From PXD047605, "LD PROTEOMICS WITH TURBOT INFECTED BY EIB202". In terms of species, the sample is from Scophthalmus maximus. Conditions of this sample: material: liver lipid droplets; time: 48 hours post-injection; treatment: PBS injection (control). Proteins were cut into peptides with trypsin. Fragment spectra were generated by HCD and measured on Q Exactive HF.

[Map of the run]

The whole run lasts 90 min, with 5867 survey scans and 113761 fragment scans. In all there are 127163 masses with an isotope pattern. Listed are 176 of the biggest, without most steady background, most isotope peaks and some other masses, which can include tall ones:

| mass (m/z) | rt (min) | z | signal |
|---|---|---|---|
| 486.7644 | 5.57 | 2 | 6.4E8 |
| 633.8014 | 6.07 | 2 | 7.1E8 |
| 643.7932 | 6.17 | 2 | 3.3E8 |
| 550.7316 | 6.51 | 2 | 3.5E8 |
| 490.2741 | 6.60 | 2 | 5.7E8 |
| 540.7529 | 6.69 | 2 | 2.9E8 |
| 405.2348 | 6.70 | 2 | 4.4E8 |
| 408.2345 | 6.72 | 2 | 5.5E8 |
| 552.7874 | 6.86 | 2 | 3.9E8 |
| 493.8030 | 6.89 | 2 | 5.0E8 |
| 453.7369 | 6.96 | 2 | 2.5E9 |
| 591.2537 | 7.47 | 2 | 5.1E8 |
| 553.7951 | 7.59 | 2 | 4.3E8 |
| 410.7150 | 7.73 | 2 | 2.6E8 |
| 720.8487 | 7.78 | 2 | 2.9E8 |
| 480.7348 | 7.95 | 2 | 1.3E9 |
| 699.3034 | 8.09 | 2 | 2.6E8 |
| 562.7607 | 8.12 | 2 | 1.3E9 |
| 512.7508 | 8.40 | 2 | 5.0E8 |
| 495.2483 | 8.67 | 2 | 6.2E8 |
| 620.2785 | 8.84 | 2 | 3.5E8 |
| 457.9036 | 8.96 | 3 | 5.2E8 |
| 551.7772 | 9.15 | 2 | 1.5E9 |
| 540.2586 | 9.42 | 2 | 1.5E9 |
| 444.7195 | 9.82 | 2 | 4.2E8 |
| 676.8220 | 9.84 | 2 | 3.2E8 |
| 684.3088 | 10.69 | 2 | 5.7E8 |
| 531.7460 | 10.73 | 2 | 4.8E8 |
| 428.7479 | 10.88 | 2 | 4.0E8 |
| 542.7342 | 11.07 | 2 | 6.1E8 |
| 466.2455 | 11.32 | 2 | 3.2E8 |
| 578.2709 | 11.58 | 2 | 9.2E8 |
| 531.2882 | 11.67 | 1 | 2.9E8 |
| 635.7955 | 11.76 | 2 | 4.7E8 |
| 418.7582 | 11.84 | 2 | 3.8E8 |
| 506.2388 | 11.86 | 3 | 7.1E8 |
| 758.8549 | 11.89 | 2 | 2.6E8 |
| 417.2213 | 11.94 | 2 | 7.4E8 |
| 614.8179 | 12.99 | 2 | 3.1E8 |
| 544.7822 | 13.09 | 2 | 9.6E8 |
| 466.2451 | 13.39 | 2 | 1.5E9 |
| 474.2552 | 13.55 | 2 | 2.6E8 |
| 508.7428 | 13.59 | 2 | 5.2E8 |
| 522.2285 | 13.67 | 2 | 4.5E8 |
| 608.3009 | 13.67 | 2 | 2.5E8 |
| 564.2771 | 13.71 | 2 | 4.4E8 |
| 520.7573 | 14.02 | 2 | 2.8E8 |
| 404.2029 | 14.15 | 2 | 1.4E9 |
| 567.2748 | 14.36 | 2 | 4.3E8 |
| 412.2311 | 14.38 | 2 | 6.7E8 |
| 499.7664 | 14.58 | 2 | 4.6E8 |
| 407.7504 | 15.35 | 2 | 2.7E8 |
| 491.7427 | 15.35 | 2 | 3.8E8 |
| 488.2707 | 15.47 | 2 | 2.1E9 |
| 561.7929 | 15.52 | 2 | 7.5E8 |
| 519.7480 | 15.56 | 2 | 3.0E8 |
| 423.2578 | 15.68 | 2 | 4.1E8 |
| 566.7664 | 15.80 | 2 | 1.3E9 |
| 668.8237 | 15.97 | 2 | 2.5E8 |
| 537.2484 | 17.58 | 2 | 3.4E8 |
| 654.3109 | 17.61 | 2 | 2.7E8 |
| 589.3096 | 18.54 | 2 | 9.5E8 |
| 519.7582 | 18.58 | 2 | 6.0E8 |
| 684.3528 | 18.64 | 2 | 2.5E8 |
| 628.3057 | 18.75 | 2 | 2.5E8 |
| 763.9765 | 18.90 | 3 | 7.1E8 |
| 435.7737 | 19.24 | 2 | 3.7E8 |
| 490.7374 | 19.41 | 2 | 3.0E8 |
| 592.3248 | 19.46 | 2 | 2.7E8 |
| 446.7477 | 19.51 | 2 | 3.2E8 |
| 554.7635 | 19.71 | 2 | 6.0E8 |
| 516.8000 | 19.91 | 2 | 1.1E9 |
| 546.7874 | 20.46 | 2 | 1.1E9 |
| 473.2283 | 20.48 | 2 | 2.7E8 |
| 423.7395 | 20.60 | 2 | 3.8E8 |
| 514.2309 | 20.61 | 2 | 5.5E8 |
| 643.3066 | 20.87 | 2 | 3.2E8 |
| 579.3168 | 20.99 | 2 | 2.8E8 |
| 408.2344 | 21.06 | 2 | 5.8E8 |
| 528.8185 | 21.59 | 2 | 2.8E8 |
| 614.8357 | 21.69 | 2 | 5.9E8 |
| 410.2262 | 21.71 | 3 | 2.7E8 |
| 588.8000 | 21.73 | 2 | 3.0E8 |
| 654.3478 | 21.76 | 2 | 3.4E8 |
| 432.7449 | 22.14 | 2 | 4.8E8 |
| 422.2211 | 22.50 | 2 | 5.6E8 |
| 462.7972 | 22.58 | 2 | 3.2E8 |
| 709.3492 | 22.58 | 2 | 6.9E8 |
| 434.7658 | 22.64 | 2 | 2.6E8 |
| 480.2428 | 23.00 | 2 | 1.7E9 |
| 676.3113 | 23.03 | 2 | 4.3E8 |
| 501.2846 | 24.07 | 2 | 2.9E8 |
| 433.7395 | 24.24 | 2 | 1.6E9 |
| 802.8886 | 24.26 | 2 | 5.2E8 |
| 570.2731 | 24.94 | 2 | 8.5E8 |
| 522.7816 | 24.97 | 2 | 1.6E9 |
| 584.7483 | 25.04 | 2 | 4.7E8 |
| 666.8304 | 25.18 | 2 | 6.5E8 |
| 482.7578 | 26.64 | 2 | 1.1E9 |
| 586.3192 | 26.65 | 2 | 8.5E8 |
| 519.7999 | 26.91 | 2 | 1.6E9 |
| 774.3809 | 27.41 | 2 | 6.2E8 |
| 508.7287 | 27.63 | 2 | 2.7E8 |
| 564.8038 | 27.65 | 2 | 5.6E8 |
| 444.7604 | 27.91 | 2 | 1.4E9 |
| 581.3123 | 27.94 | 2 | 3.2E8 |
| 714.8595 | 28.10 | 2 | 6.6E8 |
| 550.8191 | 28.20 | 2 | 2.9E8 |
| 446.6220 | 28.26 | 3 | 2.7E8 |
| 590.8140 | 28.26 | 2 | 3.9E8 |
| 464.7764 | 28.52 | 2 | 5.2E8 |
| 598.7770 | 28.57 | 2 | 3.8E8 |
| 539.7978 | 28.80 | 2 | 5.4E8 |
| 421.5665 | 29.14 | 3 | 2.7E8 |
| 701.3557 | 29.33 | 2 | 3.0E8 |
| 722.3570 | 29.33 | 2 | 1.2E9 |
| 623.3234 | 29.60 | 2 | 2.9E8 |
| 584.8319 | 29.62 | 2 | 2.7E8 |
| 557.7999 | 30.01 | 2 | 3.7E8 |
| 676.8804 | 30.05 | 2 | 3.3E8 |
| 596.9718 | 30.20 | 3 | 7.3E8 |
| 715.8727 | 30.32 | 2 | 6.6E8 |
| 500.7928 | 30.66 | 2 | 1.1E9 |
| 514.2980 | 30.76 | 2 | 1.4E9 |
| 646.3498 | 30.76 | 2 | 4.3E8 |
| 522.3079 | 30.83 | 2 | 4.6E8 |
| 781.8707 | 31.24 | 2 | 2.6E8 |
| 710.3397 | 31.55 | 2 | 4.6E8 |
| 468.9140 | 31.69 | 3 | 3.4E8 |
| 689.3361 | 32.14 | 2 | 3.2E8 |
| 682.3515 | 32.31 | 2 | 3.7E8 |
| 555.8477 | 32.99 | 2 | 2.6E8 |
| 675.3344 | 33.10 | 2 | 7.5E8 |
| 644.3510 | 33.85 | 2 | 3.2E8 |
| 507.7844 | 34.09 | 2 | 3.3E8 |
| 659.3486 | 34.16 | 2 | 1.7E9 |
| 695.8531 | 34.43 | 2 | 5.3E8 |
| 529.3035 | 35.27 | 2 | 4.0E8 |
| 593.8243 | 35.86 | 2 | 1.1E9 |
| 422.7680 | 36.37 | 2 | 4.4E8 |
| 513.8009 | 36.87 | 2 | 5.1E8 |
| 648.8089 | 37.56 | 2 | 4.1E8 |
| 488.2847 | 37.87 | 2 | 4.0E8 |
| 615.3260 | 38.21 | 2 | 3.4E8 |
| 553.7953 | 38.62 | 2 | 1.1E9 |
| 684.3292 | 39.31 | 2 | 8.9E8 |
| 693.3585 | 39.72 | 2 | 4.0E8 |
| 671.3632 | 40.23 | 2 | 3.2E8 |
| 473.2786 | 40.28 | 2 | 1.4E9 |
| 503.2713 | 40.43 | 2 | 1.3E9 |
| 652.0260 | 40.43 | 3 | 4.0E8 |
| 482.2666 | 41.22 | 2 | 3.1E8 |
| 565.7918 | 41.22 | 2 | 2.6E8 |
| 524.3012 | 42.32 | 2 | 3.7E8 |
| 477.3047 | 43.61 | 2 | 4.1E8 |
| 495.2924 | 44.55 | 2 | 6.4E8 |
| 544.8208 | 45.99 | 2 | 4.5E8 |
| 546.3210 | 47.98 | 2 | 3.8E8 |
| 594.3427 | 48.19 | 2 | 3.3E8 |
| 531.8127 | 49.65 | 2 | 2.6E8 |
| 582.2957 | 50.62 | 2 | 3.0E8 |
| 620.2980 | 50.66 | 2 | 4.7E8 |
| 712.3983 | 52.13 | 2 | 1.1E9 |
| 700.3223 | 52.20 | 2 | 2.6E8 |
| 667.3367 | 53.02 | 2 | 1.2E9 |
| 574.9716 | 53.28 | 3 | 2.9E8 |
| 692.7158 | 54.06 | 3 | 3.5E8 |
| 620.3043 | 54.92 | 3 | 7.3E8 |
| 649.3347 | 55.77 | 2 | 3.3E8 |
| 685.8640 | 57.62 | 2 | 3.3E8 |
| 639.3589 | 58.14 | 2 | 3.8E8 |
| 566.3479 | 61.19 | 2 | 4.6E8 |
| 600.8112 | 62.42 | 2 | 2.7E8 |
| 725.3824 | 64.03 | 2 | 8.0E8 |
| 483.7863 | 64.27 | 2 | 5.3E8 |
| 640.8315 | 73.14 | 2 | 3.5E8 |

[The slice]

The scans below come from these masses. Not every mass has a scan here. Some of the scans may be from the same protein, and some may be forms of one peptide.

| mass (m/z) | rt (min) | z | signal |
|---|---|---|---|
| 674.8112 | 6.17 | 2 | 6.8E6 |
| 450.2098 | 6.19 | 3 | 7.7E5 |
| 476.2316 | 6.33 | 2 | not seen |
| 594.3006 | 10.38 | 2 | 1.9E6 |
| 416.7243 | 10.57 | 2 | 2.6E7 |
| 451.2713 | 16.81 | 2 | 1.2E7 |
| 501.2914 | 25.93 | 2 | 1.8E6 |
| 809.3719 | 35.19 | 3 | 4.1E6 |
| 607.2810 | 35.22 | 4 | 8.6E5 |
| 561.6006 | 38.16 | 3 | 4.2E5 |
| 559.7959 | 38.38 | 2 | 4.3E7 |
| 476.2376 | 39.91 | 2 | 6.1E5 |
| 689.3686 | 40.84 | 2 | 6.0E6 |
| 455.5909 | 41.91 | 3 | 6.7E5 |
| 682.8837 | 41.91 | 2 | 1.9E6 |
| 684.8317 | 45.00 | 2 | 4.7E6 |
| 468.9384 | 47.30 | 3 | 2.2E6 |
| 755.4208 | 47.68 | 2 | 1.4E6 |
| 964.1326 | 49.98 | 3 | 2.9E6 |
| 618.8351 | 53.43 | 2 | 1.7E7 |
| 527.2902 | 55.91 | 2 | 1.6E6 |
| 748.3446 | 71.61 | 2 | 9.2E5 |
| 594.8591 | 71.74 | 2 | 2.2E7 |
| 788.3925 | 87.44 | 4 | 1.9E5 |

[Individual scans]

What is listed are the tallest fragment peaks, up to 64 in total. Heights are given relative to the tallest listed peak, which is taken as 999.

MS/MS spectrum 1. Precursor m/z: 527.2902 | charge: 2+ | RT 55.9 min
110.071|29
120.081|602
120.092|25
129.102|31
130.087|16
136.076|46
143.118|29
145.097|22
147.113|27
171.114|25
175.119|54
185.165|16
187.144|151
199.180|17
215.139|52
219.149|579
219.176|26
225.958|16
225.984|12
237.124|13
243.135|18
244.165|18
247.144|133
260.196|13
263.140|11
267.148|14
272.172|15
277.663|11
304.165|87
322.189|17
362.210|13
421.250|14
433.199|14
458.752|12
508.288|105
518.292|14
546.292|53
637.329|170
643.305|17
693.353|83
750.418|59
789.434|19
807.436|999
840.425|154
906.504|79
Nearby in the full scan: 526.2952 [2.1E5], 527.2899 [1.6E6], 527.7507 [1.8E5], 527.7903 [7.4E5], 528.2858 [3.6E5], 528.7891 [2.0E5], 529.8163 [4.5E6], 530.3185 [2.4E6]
Labelled peaks: 175.119 = y1, 322.189 = y2, 508.288 = y4, 637.329 = y5, 750.418 = y6, 807.436 = y7, 906.504 = y8, 247.144 = b2, 304.165 = b3, 546.292 = b5, 219.149 = a2, 143.118 = internal GL-CO, 171.114 = internal GL, 215.139 = internal LE-CO, 243.135 = internal LE, 120.081 = immonium F
Best match: FVGLESVFR
Confidence: 99%
Runners-up: none close
From: 15-oxoprostaglandin 13-reductase (F2P81_001628, A0A6A4TJV4)

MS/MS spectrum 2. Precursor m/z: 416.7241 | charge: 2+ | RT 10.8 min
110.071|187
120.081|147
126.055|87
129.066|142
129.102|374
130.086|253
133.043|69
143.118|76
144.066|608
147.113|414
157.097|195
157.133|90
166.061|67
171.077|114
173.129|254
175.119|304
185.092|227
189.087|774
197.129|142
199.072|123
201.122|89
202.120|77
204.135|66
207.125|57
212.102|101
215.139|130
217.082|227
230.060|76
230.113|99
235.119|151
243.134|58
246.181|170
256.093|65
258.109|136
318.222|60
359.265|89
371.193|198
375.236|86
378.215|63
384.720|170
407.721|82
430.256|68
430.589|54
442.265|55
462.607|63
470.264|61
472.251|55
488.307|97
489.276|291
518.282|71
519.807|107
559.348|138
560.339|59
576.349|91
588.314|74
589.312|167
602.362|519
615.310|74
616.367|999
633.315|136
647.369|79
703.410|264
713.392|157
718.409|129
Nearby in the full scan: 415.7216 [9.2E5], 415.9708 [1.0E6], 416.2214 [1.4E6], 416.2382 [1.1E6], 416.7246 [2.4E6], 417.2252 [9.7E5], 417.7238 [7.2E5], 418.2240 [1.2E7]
Labelled peaks: 147.113 = y1, 246.181 = y2, 359.265 = y3, 488.307 = y4, 559.348 = y5, 616.367 = y6, 217.082 = b2, 129.102 = y1-H2O, 130.086 = y1-NH3, 199.072 = b2-H2O, 256.093 = b3-H2O, 189.087 = a2, 407.721 = p-H2O^2, 212.102 = internal TGA-H2O, 230.113 = internal TGA, 258.109 = internal GAE, 371.193 = internal GAEL
Best match: DTGAELVK
Confidence: 99%
Runners-up: none close
From: Peroxisomal multifunctional enzyme type 2 (hsd17b4, A0A2U9BSZ8)

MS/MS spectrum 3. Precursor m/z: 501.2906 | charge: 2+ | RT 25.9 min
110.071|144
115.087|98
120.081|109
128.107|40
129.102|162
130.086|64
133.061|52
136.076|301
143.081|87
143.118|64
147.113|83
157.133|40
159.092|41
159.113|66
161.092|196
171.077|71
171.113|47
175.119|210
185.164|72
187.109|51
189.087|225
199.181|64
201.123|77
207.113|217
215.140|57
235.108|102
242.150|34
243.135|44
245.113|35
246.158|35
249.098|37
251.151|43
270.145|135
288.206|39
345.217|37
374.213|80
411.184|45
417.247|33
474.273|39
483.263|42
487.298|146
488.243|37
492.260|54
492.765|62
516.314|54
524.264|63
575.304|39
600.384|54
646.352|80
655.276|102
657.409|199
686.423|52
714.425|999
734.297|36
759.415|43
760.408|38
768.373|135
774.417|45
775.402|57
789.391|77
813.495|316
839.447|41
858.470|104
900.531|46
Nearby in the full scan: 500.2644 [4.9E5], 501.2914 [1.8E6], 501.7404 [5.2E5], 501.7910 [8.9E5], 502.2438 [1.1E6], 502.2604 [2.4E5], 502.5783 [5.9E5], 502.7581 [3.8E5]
Labelled peaks: 175.119 = y1, 246.158 = y2, 374.213 = y3, 487.298 = y4, 600.384 = y5, 657.409 = y6, 714.425 = y7, 813.495 = y8, 900.531 = y9, 189.087 = b2, 171.077 = b2-H2O, 270.145 = b3-H2O, 161.092 = a2, 143.118 = internal GL-CO, 159.113 = internal SV-CO, 171.113 = internal GL, 187.109 = internal SV, 242.150 = internal LQ
Best match: TSVGGLLQAR
Confidence: 99%
Runners-up: none close
From: Nuclear pore complex protein Nup98-Nup96 (nup98, A0A2U9B6T9)

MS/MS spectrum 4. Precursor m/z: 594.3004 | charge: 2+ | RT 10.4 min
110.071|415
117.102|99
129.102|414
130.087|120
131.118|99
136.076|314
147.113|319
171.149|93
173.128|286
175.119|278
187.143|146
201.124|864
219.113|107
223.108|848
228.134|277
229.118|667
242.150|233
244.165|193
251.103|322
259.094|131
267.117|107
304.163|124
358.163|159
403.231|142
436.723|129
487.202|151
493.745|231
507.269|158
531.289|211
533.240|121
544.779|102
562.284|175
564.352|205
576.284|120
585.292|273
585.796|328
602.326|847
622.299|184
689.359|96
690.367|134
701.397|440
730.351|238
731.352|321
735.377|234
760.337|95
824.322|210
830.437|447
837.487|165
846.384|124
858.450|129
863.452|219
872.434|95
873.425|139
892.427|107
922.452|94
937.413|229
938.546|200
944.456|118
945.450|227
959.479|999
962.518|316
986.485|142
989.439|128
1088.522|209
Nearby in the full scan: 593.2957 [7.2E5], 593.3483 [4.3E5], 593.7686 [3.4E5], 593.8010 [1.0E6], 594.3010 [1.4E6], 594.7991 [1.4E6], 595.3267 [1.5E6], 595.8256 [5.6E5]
Labelled peaks: 175.119 = y1, 304.163 = y2, 403.231 = y3, 531.289 = y4, 602.326 = y5, 701.397 = y6, 830.437 = y7, 959.479 = y8, 1088.522 = y9, 229.118 = b2, 358.163 = b3, 487.202 = b4, 201.124 = a2, 585.292 = p-H2O^2, 585.796 = p-H2O^2 13C
Best match: VEEEVAQVER
Confidence: 99%
Runners-up: none close
From: Nuclear pore complex protein Nup98-Nup96 (nup98, A0A2U9B6T9)

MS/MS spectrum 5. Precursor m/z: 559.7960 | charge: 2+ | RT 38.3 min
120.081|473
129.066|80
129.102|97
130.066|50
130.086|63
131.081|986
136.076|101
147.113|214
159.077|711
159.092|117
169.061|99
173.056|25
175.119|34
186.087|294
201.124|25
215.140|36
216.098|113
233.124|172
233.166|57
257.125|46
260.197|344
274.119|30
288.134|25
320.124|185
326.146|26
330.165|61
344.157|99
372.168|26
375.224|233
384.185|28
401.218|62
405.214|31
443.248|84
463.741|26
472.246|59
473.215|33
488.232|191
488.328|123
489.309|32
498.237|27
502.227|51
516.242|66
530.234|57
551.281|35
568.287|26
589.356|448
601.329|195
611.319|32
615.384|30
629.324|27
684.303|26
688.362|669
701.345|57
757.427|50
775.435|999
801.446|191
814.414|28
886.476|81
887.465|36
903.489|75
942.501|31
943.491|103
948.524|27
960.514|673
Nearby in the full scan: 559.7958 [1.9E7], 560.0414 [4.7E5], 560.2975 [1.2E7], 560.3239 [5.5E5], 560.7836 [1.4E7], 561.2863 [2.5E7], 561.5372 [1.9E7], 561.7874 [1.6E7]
Labelled peaks: 147.113 = y1, 260.197 = y2, 375.224 = y3, 589.356 = y5, 775.435 = y6, 903.489 = y7, 960.514 = y8, 159.077 = b2, 216.098 = b3, 344.157 = b4, 530.234 = b5, 129.102 = y1-H2O, 130.086 = y1-NH3, 757.427 = y6-H2O, 443.248 = y7-H2O^2, 942.501 = y8-H2O, 943.491 = y8-NH3, 472.246 = y8-NH3^2, 326.146 = b4-H2O, 131.081 = a2, 551.281 = p-NH3^2, 129.066 = internal AG, 186.087 = internal GQ, 215.140 = internal TI, 257.125 = internal AGQ, 288.134 = internal WT, 330.165 = internal TID, 372.168 = internal GQW, 473.215 = internal GQWT, 516.242 = internal WTID, 159.092 = immonium W
Best match: SAGQWTIDLK
Confidence: 99%
Runners-up: none close
From: Peroxisomal multifunctional enzyme type 2 (hsd17b4, A0A2U9BSZ8)
Likely also present: GDFLSISPER, charge 2, m/z 560.78; its peaks: 173.056 = b2, 175.119 = y1, 320.124 = b3, 401.218 = y3, 601.329 = y5, 688.362 = y6, 801.446 = y7

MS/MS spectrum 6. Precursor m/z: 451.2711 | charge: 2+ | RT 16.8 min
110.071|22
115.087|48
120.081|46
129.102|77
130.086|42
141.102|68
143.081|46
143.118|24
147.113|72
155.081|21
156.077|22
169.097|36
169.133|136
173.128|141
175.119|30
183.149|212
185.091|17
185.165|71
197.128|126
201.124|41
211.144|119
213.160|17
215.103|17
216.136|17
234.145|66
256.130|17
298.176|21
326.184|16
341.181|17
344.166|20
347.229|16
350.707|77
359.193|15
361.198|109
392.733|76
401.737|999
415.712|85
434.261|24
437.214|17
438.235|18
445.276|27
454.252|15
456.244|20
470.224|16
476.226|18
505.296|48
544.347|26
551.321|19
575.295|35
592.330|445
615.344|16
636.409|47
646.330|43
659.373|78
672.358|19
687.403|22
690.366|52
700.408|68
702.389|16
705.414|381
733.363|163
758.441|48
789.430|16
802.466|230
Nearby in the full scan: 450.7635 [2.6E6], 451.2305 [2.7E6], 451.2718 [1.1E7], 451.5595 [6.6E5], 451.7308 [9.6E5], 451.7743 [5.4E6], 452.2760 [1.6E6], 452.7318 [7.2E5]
Labelled peaks: 147.113 = y1, 234.145 = y2, 347.229 = y3, 434.261 = y4, 505.296 = y5, 592.330 = y6, 705.414 = y7, 802.466 = y8, 401.737 = y8^2, 197.128 = b2, 129.102 = y1-H2O, 130.086 = y1-NH3, 216.136 = y2-H2O, 687.403 = y7-H2O, 392.733 = y8-H2O^2, 169.133 = a2, 173.128 = internal LS-CO, 183.149 = internal PL-CO, 201.124 = internal LS, 211.144 = internal PL, 298.176 = internal PLS, 359.193 = internal LSAS, 456.244 = internal PLSAS
Best match: VPLSASISK
Confidence: 99%
Runners-up: none close
From: Kininogen 1 (kng1, A0A2U9C658)

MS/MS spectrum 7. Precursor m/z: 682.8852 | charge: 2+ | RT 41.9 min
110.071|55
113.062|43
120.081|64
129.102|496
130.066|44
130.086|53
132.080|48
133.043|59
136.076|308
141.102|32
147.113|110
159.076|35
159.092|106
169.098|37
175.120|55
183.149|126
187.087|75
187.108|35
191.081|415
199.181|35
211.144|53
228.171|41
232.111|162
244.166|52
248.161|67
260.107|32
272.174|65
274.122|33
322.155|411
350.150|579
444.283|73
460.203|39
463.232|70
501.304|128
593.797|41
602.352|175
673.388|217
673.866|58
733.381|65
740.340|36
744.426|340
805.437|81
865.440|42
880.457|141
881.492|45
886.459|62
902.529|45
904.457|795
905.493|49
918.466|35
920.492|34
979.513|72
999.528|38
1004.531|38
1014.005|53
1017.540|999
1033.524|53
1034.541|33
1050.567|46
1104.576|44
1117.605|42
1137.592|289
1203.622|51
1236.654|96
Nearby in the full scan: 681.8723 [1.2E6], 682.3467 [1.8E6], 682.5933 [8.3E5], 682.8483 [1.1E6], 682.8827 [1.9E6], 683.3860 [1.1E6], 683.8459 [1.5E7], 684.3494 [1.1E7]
Labelled peaks: 147.113 = y1, 248.161 = y2, 733.381 = y6, 880.457 = y7, 1050.567 = y9, 1137.592 = y10, 1236.654 = y11, 228.171 = b2, 1117.605 = b10, 129.102 = y1-H2O, 130.086 = y1-NH3, 211.144 = b2-NH3, 120.081 = immonium F, 159.092 = immonium W
Best match: KVSAVFGWEITK
Confidence: 99%
Runners-up: none close
From: Peroxisomal multifunctional enzyme type 2 (hsd17b4, A0A2U9BSZ8)
Likely also present: YWLC(+57.02)AATGPSIK, charge 2, m/z 683.85; its peaks: 350.150 = b2, 444.283 = y4, 463.232 = b3, 501.304 = y5, 602.352 = y6, 673.388 = y7, 744.426 = y8, 904.457 = y9, 1017.540 = y10, 1203.622 = y11

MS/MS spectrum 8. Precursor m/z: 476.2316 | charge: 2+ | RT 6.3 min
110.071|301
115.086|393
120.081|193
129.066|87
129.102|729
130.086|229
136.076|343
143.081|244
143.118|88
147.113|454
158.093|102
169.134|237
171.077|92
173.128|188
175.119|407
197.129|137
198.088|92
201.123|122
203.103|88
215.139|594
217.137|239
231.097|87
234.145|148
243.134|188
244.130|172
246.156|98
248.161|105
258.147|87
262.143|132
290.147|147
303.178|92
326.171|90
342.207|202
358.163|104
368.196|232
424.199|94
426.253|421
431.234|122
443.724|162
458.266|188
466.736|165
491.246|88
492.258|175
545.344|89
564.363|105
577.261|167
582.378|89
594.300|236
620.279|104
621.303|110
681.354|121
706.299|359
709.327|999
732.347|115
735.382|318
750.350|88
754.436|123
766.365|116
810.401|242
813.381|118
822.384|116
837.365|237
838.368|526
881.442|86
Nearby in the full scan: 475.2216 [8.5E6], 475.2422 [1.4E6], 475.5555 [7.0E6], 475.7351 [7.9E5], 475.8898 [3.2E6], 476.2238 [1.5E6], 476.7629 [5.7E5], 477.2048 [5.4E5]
Labelled peaks: 175.119 = y1, 303.178 = y3, 431.234 = y4, 594.300 = y5, 709.327 = y6, 838.368 = y7, 243.134 = b2, 358.163 = b3, 158.093 = y1-NH3, 215.139 = a2, 136.076 = immonium Y
Best match: LEDYQAGR
Confidence: 99%
Runners-up: none close
From: Nuclear pore complex protein Nup98-Nup96 (nup98, A0A2U9B6T9)

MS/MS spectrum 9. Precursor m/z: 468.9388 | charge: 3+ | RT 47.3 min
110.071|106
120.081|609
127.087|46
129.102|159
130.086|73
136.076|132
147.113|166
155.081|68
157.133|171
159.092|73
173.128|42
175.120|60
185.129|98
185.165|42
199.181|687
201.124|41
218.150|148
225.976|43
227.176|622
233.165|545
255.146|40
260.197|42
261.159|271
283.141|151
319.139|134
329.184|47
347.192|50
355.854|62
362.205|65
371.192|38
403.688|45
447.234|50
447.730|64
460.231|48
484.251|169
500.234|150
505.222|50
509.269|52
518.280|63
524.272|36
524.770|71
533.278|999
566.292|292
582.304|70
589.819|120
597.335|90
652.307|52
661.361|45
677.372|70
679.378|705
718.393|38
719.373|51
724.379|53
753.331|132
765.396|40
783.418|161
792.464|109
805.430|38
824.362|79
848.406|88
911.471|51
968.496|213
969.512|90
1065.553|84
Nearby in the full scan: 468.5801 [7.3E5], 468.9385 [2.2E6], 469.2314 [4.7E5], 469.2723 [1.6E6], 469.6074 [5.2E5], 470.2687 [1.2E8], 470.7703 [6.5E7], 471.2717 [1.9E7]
Labelled peaks: 147.113 = y1, 218.150 = y2, 347.192 = y3, 484.251 = y4, 597.335 = y5, 783.418 = y6, 911.471 = y7, 968.496 = y8, 1065.553 = y9, 533.278 = y9^2, 355.854 = y9^3, 589.819 = y10^2, 227.176 = b2, 129.102 = y1-H2O, 130.086 = y1-NH3, 201.124 = y2-NH3, 329.184 = y3-H2O, 447.234 = y7-H2O^2, 447.730 = y7-NH3^2, 524.272 = y9-H2O^2, 524.770 = y9-NH3^2, 199.181 = a2, 127.087 = internal PG-CO, 155.081 = internal PG, 283.141 = internal PGQ, 582.304 = internal PGQWI, 110.071 = immonium H, 159.092 = immonium W
Best match: LLIPGQWIHEAK
Confidence: 99%
Runners-up: none close
From: Nuclear pore complex protein Nup98-Nup96 (nup98, A0A2U9B6T9)

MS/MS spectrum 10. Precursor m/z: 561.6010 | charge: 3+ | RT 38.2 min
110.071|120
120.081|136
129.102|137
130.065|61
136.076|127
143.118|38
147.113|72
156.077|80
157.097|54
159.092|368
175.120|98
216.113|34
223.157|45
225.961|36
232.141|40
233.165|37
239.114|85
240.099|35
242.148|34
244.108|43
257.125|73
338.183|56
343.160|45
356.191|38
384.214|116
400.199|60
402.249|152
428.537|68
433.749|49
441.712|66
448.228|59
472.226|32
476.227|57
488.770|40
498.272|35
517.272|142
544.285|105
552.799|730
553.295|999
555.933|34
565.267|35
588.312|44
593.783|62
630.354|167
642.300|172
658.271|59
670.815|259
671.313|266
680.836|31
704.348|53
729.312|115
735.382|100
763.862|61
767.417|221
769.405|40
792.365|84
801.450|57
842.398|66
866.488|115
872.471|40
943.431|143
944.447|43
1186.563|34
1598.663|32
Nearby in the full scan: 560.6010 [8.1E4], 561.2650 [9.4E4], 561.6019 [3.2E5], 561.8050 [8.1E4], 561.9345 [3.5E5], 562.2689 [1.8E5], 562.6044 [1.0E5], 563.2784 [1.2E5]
Labelled peaks: 175.120 = y1, 658.271 = y5, 729.312 = y6, 842.398 = y7, 472.226 = y8^2, 565.267 = y9^2, 593.783 = y10^2, 642.300 = y11^2, 670.815 = y12^2, 763.862 = y13^2, 792.365 = y14^2, 157.097 = b2, 400.199 = b4, 129.102 = a2, 555.933 = p-NH3^3, 110.071 = immonium H, 159.092 = immonium W, 671.313 = y12^2 13C
Best match: VGWGPGWTLAHC(+57.02)GER
Confidence: 99%
Runners-up: none close
From: Nuclear pore complex protein Nup98-Nup96 (nup98, A0A2U9B6T9)

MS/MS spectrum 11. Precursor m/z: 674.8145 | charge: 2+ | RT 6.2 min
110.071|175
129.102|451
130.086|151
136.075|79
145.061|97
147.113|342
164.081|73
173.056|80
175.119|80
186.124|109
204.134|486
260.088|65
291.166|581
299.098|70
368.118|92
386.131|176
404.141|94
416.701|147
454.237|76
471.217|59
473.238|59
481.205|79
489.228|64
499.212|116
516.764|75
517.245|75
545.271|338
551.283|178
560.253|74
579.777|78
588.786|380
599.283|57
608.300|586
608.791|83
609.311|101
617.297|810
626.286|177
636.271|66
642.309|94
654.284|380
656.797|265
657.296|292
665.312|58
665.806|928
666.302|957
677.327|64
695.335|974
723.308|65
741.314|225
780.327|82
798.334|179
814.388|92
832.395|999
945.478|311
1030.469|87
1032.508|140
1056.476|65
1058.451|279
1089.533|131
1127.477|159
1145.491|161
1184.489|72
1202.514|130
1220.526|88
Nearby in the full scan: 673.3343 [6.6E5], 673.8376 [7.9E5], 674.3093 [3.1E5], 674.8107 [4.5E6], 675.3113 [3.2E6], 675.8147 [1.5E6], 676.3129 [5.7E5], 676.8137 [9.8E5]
Labelled peaks: 147.113 = y1, 204.134 = y2, 291.166 = y3, 551.283 = y5, 608.300 = y6, 695.335 = y7, 832.395 = y8, 416.701 = y8^2, 945.478 = y9, 1032.508 = y10, 516.764 = y10^2, 1089.533 = y11, 545.271 = y11^2, 588.786 = y12^2, 617.297 = y13^2, 173.056 = b2, 260.088 = b3, 404.141 = b5, 654.284 = b7, 741.314 = b8, 798.334 = b9, 1058.451 = b11, 1145.491 = b12, 1202.514 = b13, 129.102 = y1-H2O, 130.086 = y1-NH3, 186.124 = y2-H2O, 677.327 = y7-H2O, 814.388 = y8-H2O, 579.777 = y12-H2O^2, 299.098 = b4-H2O, 386.131 = b5-H2O, 499.212 = b6-H2O, 636.271 = b7-H2O, 723.308 = b8-H2O, 780.327 = b9-H2O, 1127.477 = b12-H2O, 1184.489 = b13-H2O, 145.061 = a2, 626.286 = a7, 665.806 = p-H2O^2, 666.302 = p-NH3^2, 110.071 = immonium H, 136.075 = immonium Y
Best match: N(+0.98)GSGSLHSGPYSGK
Confidence: 99%
Runners-up: none close
From: Peroxisomal multifunctional enzyme type 2 (hsd17b4, A0A2U9BSZ8)

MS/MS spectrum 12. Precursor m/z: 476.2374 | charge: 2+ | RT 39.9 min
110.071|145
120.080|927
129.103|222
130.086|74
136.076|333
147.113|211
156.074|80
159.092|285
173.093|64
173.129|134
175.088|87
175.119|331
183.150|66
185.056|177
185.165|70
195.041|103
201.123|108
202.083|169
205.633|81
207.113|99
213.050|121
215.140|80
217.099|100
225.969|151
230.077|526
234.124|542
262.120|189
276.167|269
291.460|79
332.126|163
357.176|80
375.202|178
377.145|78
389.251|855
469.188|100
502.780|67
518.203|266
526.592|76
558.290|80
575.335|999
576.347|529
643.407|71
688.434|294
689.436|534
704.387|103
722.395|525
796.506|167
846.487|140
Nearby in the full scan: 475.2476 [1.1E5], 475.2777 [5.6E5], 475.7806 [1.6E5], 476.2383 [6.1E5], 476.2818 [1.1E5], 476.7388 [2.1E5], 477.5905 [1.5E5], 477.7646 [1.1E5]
Labelled peaks: 175.119 = y1, 276.167 = y2, 389.251 = y3, 575.335 = y4, 722.395 = y5, 230.077 = b2, 377.145 = b3, 704.387 = y5-H2O, 213.050 = b2-NH3, 202.083 = a2, 215.140 = internal LT, 234.124 = internal NF-CO, 262.120 = internal NF, 120.080 = immonium F, 159.092 = immonium W
Best match: DNFWLTR
Confidence: 99%
Runners-up: none close
From: Uncharacterized protein (F2P81_020426, A0A6A4S5Y7)

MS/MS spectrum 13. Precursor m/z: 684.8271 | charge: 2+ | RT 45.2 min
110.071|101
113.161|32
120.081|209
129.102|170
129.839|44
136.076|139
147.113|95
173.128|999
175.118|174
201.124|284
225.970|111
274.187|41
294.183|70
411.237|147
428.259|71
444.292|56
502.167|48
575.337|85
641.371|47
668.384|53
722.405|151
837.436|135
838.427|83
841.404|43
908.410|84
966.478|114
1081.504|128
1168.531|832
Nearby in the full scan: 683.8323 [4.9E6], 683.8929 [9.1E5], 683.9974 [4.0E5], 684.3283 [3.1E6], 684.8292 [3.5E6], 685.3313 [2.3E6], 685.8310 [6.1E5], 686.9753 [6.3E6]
Labelled peaks: 175.118 = y1, 274.187 = y2, 444.292 = y4, 575.337 = y5, 722.405 = y6, 837.436 = y7, 966.478 = y8, 1081.504 = y9, 1168.531 = y10, 201.124 = b2, 173.128 = a2, 120.081 = immonium F
Best match: TVSDEDFMAVVR
Confidence: 99%
Runners-up: none close
From: Peroxisomal multifunctional enzyme type 2 (hsd17b4, A0A2U9BSZ8)

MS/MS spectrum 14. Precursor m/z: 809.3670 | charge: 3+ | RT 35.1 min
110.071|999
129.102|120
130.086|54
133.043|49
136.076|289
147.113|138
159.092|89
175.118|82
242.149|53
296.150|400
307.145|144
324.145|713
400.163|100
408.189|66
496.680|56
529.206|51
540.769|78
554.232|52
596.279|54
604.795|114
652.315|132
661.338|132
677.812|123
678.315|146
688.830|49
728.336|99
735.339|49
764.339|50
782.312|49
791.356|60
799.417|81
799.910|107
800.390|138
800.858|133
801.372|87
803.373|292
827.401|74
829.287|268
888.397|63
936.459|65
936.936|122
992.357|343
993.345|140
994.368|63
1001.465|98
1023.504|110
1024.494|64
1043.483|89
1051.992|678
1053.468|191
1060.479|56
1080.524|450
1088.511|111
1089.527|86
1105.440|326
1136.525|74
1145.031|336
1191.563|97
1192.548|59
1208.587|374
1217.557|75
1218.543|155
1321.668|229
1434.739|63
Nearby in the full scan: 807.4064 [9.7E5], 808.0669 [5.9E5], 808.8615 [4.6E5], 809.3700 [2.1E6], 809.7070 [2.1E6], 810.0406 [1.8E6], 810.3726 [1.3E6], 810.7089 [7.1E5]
Labelled peaks: 147.113 = y1, 307.145 = y2, 408.189 = y3, 652.315 = y5, 936.459 = y7, 1023.504 = y8, 1080.524 = y9, 540.769 = y9^2, 1208.587 = y10, 604.795 = y10^2, 1321.668 = y11, 661.338 = y11^2, 1434.739 = y12, 799.417 = y13^2, 936.936 = y15^2, 1001.465 = y16^2, 1051.992 = y17^2, 1145.031 = y18^2, 324.145 = b2, 554.232 = b4, 829.287 = b6, 992.357 = b7, 496.680 = b7^2, 1105.440 = b8, 1218.543 = b9, 1060.479 = b17^2, 129.102 = y1-H2O, 130.086 = y1-NH3, 1191.563 = y10-NH3, 596.279 = y10-NH3^2, 1043.483 = y17-NH3^2, 1136.525 = y18-NH3^2, 800.858 = b13-H2O^2, 296.150 = a2, 803.373 = p-H2O^3, 242.149 = internal LQ, 110.071 = immonium H, 133.043 = immonium C(cam), 136.076 = immonium Y, 159.092 = immonium W
Best match: HWTEC(+57.02)DYLLQGSQRPFTC(+57.02)K
Confidence: 90%
Runners-up: none close
From: Kininogen 1 (kng1, A0A2U9C658)
Likely also present: FDHENFVYFQDR, charge 2, m/z 808.86; its peaks: 175.118 = y1, 400.163 = b3, 529.206 = b4, 728.336 = y5, 827.401 = y6, 1088.511 = y8, 1217.557 = y9

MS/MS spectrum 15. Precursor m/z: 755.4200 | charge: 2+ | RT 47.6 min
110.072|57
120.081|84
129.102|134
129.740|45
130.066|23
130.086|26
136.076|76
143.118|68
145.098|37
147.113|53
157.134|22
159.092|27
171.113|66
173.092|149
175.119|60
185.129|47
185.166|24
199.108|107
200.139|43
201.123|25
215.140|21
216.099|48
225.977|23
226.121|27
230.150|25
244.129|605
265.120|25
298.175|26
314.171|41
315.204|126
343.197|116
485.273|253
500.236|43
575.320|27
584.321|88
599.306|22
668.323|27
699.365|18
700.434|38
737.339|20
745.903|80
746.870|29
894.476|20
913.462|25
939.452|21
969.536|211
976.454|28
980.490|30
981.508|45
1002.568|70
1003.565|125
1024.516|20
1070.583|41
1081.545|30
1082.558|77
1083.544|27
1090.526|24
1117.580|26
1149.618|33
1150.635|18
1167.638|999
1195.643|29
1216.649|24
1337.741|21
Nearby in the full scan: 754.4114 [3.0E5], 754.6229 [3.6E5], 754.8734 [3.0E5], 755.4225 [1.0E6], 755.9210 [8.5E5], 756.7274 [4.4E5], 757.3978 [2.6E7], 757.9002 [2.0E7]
Labelled peaks: 175.119 = y1, 700.434 = y6, 969.536 = y9, 485.273 = y9^2, 1070.583 = y10, 1167.638 = y11, 584.321 = y11^2, 1337.741 = y13, 173.092 = b2, 244.129 = b3, 343.197 = b4, 1149.618 = y11-H2O, 575.320 = y11-H2O^2, 226.121 = b3-H2O, 145.098 = a2, 315.204 = a4, 143.118 = internal AV-CO, 171.113 = internal AV, 199.108 = internal PT, 298.175 = internal VPT, 314.171 = internal AEL
Best match: TAAVPTPGDAELLVR
Confidence: 99%
Runners-up: none close
From: 15-oxoprostaglandin 13-reductase (F2P81_001628, A0A6A4TJV4)

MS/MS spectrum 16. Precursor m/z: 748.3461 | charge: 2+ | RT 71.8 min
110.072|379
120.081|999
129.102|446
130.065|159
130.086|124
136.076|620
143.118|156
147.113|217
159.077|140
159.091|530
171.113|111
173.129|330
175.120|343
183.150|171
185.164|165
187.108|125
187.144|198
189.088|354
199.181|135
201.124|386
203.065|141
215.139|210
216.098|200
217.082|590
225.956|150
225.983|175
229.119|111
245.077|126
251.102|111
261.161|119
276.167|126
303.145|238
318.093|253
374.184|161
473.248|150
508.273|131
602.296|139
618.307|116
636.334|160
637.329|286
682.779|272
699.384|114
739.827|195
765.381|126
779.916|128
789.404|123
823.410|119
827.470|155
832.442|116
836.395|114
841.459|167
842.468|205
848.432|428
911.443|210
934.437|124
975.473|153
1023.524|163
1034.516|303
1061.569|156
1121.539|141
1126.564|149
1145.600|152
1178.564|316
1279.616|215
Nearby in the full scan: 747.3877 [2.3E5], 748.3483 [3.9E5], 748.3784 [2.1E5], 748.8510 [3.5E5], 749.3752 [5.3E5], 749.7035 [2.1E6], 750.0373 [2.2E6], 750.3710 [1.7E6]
Labelled peaks: 303.145 = y2, 374.184 = y3, 473.248 = y4, 602.296 = y5, 848.432 = y7, 1034.516 = y8, 1121.539 = y9, 1178.564 = y10, 1279.616 = y11, 217.082 = b2, 189.088 = a2, 739.827 = p-NH3^2, 110.072 = immonium H, 120.081 = immonium F, 159.091 = immonium W
Best match: SETGSWVFEVAHF
Confidence: 99%
Runners-up: none close
From: Nuclear pore complex protein Nup98-Nup96 (nup98, A0A2U9B6T9)

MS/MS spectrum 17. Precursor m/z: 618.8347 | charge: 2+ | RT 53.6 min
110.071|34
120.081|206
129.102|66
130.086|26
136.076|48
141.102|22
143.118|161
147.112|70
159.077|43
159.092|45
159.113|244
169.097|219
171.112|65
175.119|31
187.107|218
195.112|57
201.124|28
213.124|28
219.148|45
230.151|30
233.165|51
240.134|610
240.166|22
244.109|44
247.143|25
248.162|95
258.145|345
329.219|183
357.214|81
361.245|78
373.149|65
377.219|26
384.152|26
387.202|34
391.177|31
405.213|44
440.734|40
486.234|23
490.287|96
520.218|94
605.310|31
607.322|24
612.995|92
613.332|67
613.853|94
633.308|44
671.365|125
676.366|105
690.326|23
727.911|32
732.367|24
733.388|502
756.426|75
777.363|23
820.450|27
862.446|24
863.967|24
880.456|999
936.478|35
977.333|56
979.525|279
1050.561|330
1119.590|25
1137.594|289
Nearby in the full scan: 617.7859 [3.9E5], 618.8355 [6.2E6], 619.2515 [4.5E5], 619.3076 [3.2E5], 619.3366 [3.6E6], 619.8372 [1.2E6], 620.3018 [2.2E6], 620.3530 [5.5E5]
Compared with scan 7, this peptide measures about 128.10 Da lighter. Shared peaks include that scan's y1, y2, y6, y7, y9 and y10.
Labelled peaks: 147.112 = y1, 248.162 = y2, 361.245 = y3, 490.287 = y4, 676.366 = y5, 733.388 = y6, 880.456 = y7, 440.734 = y7^2, 979.525 = y8, 1050.561 = y9, 1137.594 = y10, 187.107 = b2, 258.145 = b3, 357.214 = b4, 129.102 = y1-H2O, 130.086 = y1-NH3, 862.446 = y7-H2O, 1119.590 = y10-H2O, 169.097 = b2-H2O, 240.134 = b3-H2O, 159.113 = a2, 230.151 = a3, 329.219 = a4, 143.118 = internal AV-CO, 159.077 = internal SA, 171.112 = internal AV, 219.148 = internal VF-CO, 244.109 = internal GW, 247.143 = internal VF, 373.149 = internal GWE, 391.177 = internal FGW, 405.213 = internal SAVF, 486.234 = internal GWEI, 520.218 = internal FGWE, 120.081 = immonium F, 159.092 = immonium W
Best match: VSAVFGWEITK
Confidence: 99%
Runners-up: none close
From: Peroxisomal multifunctional enzyme type 2 (hsd17b4, A0A2U9BSZ8)

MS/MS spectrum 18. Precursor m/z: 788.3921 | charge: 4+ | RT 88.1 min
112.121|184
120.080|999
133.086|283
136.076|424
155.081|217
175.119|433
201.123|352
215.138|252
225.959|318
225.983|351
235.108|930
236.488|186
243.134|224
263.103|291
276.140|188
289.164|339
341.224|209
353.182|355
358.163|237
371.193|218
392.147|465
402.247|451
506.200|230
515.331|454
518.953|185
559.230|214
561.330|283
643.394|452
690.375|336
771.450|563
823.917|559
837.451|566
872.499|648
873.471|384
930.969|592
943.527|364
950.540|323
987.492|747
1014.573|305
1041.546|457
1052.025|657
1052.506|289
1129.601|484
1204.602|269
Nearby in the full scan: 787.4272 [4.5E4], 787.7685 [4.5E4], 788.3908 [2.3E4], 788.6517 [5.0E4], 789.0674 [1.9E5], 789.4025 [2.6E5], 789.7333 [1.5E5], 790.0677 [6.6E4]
Labelled peaks: nothing assigned
Best match: no confident match
A peptide near this m/z would explain some peaks: EVAAFAQFGSDLDAATQQLLNR, charge 3, m/z 789.07; its peaks: 175.119 = y1, 289.164 = y2, 371.193 = b4, 402.247 = y3, 515.331 = y4, 771.450 = y6, 872.499 = y7, 943.527 = y8, 1014.573 = y9, 1129.601 = y10

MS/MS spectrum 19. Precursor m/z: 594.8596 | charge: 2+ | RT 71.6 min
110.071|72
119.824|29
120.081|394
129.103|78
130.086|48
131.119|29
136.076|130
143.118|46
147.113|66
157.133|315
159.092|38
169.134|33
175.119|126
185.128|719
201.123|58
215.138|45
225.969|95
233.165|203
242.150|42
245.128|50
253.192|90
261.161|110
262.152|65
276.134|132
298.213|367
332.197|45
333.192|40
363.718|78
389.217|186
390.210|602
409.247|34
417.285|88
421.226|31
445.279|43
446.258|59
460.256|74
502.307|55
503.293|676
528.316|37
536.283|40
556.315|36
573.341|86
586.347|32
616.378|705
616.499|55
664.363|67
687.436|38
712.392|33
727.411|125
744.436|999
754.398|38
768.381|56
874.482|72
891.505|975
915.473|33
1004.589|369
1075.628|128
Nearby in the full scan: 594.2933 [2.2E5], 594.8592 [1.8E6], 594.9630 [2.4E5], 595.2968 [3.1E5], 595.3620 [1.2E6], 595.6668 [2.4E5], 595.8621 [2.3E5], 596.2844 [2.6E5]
Labelled peaks: 175.119 = y1, 262.152 = y2, 333.192 = y3, 390.210 = y4, 503.293 = y5, 616.378 = y6, 744.436 = y7, 891.505 = y8, 446.258 = y8^2, 1004.589 = y9, 1075.628 = y10, 185.128 = b2, 298.213 = b3, 445.279 = b4, 573.341 = b5, 245.128 = y2-NH3, 727.411 = y7-NH3, 363.718 = y7-H2O^2, 874.482 = y8-NH3, 556.315 = b5-NH3, 157.133 = a2, 417.285 = a4, 586.347 = p-NH3^2, 233.165 = internal LF-CO, 242.150 = internal QI, 261.161 = internal LF, 276.134 = internal FQ, 332.197 = internal ALF, 389.217 = internal LFQ, 460.256 = internal ALFQ, 120.081 = immonium F
Best match: LALFQILGASR
Confidence: 99%
Runners-up: none close
From: Kininogen 1 (kng1, A0A2U9C658)

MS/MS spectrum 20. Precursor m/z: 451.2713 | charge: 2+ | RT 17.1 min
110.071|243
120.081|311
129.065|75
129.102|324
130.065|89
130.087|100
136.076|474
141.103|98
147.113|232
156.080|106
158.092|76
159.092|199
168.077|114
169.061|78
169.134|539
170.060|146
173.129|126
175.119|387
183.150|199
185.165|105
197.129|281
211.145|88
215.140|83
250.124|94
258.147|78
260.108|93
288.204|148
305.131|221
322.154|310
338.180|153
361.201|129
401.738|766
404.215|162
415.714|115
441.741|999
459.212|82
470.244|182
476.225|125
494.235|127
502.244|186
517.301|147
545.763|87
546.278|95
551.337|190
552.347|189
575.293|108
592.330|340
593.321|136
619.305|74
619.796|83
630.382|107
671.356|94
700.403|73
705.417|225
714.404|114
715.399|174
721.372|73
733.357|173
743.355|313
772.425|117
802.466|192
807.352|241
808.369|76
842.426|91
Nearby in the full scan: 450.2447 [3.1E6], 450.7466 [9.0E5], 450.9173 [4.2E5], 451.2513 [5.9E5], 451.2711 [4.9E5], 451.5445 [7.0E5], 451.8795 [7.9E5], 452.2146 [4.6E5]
Same precursor as scan 6 and at about the same time. Shared peaks include that scan's b2, y1, y6, y7, y8 and y8^2.
Labelled peaks: 147.113 = y1, 592.330 = y6, 705.417 = y7, 802.466 = y8, 401.738 = y8^2, 197.129 = b2, 129.102 = y1-H2O, 130.087 = y1-NH3, 169.134 = a2
Best match: VPLSASISK
Confidence: 95%
Runners-up: none close
From: Kininogen 1 (kng1, A0A2U9C658)

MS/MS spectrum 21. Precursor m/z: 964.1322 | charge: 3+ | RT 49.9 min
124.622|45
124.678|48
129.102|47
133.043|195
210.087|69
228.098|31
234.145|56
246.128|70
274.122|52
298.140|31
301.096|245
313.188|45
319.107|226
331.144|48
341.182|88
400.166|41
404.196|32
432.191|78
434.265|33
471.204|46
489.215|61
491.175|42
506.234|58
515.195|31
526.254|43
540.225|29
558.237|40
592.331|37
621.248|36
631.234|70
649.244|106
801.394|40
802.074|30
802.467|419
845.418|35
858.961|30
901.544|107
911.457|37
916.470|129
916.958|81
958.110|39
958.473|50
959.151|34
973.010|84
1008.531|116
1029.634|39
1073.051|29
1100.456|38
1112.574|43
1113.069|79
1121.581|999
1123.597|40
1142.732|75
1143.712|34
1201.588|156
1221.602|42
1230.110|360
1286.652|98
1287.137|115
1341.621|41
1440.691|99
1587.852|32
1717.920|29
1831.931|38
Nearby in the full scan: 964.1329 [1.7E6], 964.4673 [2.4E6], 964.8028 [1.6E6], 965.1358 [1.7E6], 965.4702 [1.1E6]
Compared with scan 6, the neutral mass is about 1988.85 Da heavier. Recurring here: scan 6's y2, y4, y6 and y8.
Labelled peaks: 234.145 = y2, 434.265 = y4, 592.331 = y6, 802.467 = y8, 901.544 = y9, 1029.634 = y10, 1142.732 = y11, 1587.852 = y15, 858.961 = y16^2, 1831.931 = y17, 916.470 = y17^2, 973.010 = y18^2, 1008.531 = y19^2, 1073.051 = y20^2, 1121.581 = y21^2, 1201.588 = y22^2, 1230.110 = y23^2, 1286.652 = y24^2, 319.107 = b3, 432.191 = b4, 489.215 = b5, 649.244 = b6, 129.102 = y1-H2O, 1112.574 = y21-H2O^2, 1113.069 = y21-NH3^2, 1221.602 = y23-NH3^2, 301.096 = b3-H2O, 471.204 = b5-H2O, 631.234 = b6-H2O, 404.196 = a4, 621.248 = a6, 958.473 = p-NH3^3, 246.128 = internal C(+57.02)L-CO, 274.122 = internal C(+57.02)L, 298.140 = internal PEA, 331.144 = internal C(+57.02)LG, 491.175 = internal C(+57.02)LGC(+57.02), 526.254 = internal PEAID, 133.043 = immonium C(cam)
Best match: ASC(+57.02)LGC(+57.02)PEAIDENSEDLKVPLSASISK
Confidence: 99%
Runners-up: none close
From: Kininogen 1 (kng1, A0A2U9C658)

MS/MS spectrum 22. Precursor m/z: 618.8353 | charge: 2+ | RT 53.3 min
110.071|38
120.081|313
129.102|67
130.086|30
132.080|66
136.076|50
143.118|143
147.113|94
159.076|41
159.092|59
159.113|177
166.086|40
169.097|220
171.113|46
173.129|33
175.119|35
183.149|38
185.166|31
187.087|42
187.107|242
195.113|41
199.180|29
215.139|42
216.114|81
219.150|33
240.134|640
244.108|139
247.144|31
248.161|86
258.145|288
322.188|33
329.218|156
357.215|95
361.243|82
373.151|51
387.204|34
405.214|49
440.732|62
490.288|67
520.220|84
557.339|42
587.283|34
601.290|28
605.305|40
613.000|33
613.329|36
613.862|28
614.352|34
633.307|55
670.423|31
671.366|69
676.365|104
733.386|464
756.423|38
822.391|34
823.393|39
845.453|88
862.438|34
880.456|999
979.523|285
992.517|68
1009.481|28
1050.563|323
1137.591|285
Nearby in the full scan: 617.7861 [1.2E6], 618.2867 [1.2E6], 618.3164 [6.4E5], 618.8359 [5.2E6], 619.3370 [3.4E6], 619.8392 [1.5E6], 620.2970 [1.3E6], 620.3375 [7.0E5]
Same precursor as scan 17 and at about the same time. Recurring here: that scan's y4, y5, y6, y7, y7^2, y8, y9 and y10.
Labelled peaks: 147.113 = y1, 248.161 = y2, 361.243 = y3, 490.288 = y4, 676.365 = y5, 733.386 = y6, 880.456 = y7, 440.732 = y7^2, 979.523 = y8, 1050.563 = y9, 1137.591 = y10, 187.107 = b2, 258.145 = b3, 357.215 = b4, 129.102 = y1-H2O, 130.086 = y1-NH3, 862.438 = y7-H2O, 169.097 = b2-H2O, 240.134 = b3-H2O, 159.113 = a2, 329.218 = a4, 143.118 = internal AV-CO, 159.076 = internal SA, 171.113 = internal AV, 215.139 = internal IT, 216.114 = internal GW-CO, 219.150 = internal VF-CO, 244.108 = internal GW, 247.144 = internal VF, 373.151 = internal GWE, 405.214 = internal SAVF, 520.220 = internal FGWE, 120.081 = immonium F, 159.092 = immonium W
Best match: VSAVFGWEITK
Confidence: 99%
Runners-up: none close
From: Peroxisomal multifunctional enzyme type 2 (hsd17b4, A0A2U9BSZ8)

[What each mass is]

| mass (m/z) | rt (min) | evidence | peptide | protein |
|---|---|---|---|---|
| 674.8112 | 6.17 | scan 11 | N(+0.98)GSGSLHSGPYSGK | hsd17b4 |
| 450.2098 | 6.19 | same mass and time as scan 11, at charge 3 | N(+0.98)GSGSLHSGPYSGK | hsd17b4 |
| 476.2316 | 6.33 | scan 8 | LEDYQAGR | nup98 |
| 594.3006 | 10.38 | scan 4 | VEEEVAQVER | nup98 |
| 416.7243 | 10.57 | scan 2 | DTGAELVK | hsd17b4 |
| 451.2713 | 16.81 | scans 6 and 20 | VPLSASISK | kng1 |
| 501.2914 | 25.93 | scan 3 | TSVGGLLQAR | nup98 |
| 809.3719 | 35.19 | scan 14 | HWTEC(+57.02)DYLLQGSQRPFTC(+57.02)K | kng1 |
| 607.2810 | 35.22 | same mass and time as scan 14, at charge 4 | HWTEC(+57.02)DYLLQGSQRPFTC(+57.02)K | kng1 |
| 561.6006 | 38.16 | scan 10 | VGWGPGWTLAHC(+57.02)GER | nup98 |
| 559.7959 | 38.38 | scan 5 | SAGQWTIDLK | hsd17b4 |
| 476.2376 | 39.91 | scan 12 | DNFWLTR | Uncharacterized protein (A0A6A4S5Y7) |
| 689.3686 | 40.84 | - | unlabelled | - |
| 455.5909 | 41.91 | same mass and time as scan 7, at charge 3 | KVSAVFGWEITK | hsd17b4 |
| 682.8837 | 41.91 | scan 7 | KVSAVFGWEITK | hsd17b4 |
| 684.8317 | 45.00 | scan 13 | TVSDEDFMAVVR | hsd17b4 |
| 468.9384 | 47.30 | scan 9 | LLIPGQWIHEAK | nup98 |
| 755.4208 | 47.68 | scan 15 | TAAVPTPGDAELLVR | 15-oxoprostaglandin 13-reductase (A0A6A4TJV4) |
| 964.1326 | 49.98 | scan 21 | ASC(+57.02)LGC(+57.02)PEAIDENSEDLKVPLSASISK | kng1 |
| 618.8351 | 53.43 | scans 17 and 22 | VSAVFGWEITK | hsd17b4 |
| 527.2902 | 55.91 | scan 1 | FVGLESVFR | 15-oxoprostaglandin 13-reductase (A0A6A4TJV4) |
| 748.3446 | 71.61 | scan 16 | SETGSWVFEVAHF | nup98 |
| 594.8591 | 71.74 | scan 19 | LALFQILGASR | kng1 |
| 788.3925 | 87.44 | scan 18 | unlabelled | - |

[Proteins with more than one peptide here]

- Scans 1 and 15: 2 peptides of 15-oxoprostaglandin 13-reductase (F2P81_001628, A0A6A4TJV4). These scans cover residues 84-98 and 373-381 of its 500 residues.
- Scans 2, 5, 7, 11, 13, 17 and 22: 6 peptides of Peroxisomal multifunctional enzyme type 2 (hsd17b4, A0A2U9BSZ8). These scans cover residues 635-654, 658-681 and 687-698 of its 734 residues.
- Scans 3, 4, 8, 9, 10 and 16: 6 peptides of Nuclear pore complex protein Nup98-Nup96 (nup98, A0A2U9B6T9). These scans cover residues 217-224, 880-892, 1059-1068, 1161-1175, 1344-1353 and 1639-1650 of its 1841 residues.
- Scans 6, 14, 19, 20 and 21: 4 peptides of Kininogen 1 (kng1, A0A2U9C658). These scans cover residues 68-78, 105-123 and 151-177 of its 395 residues.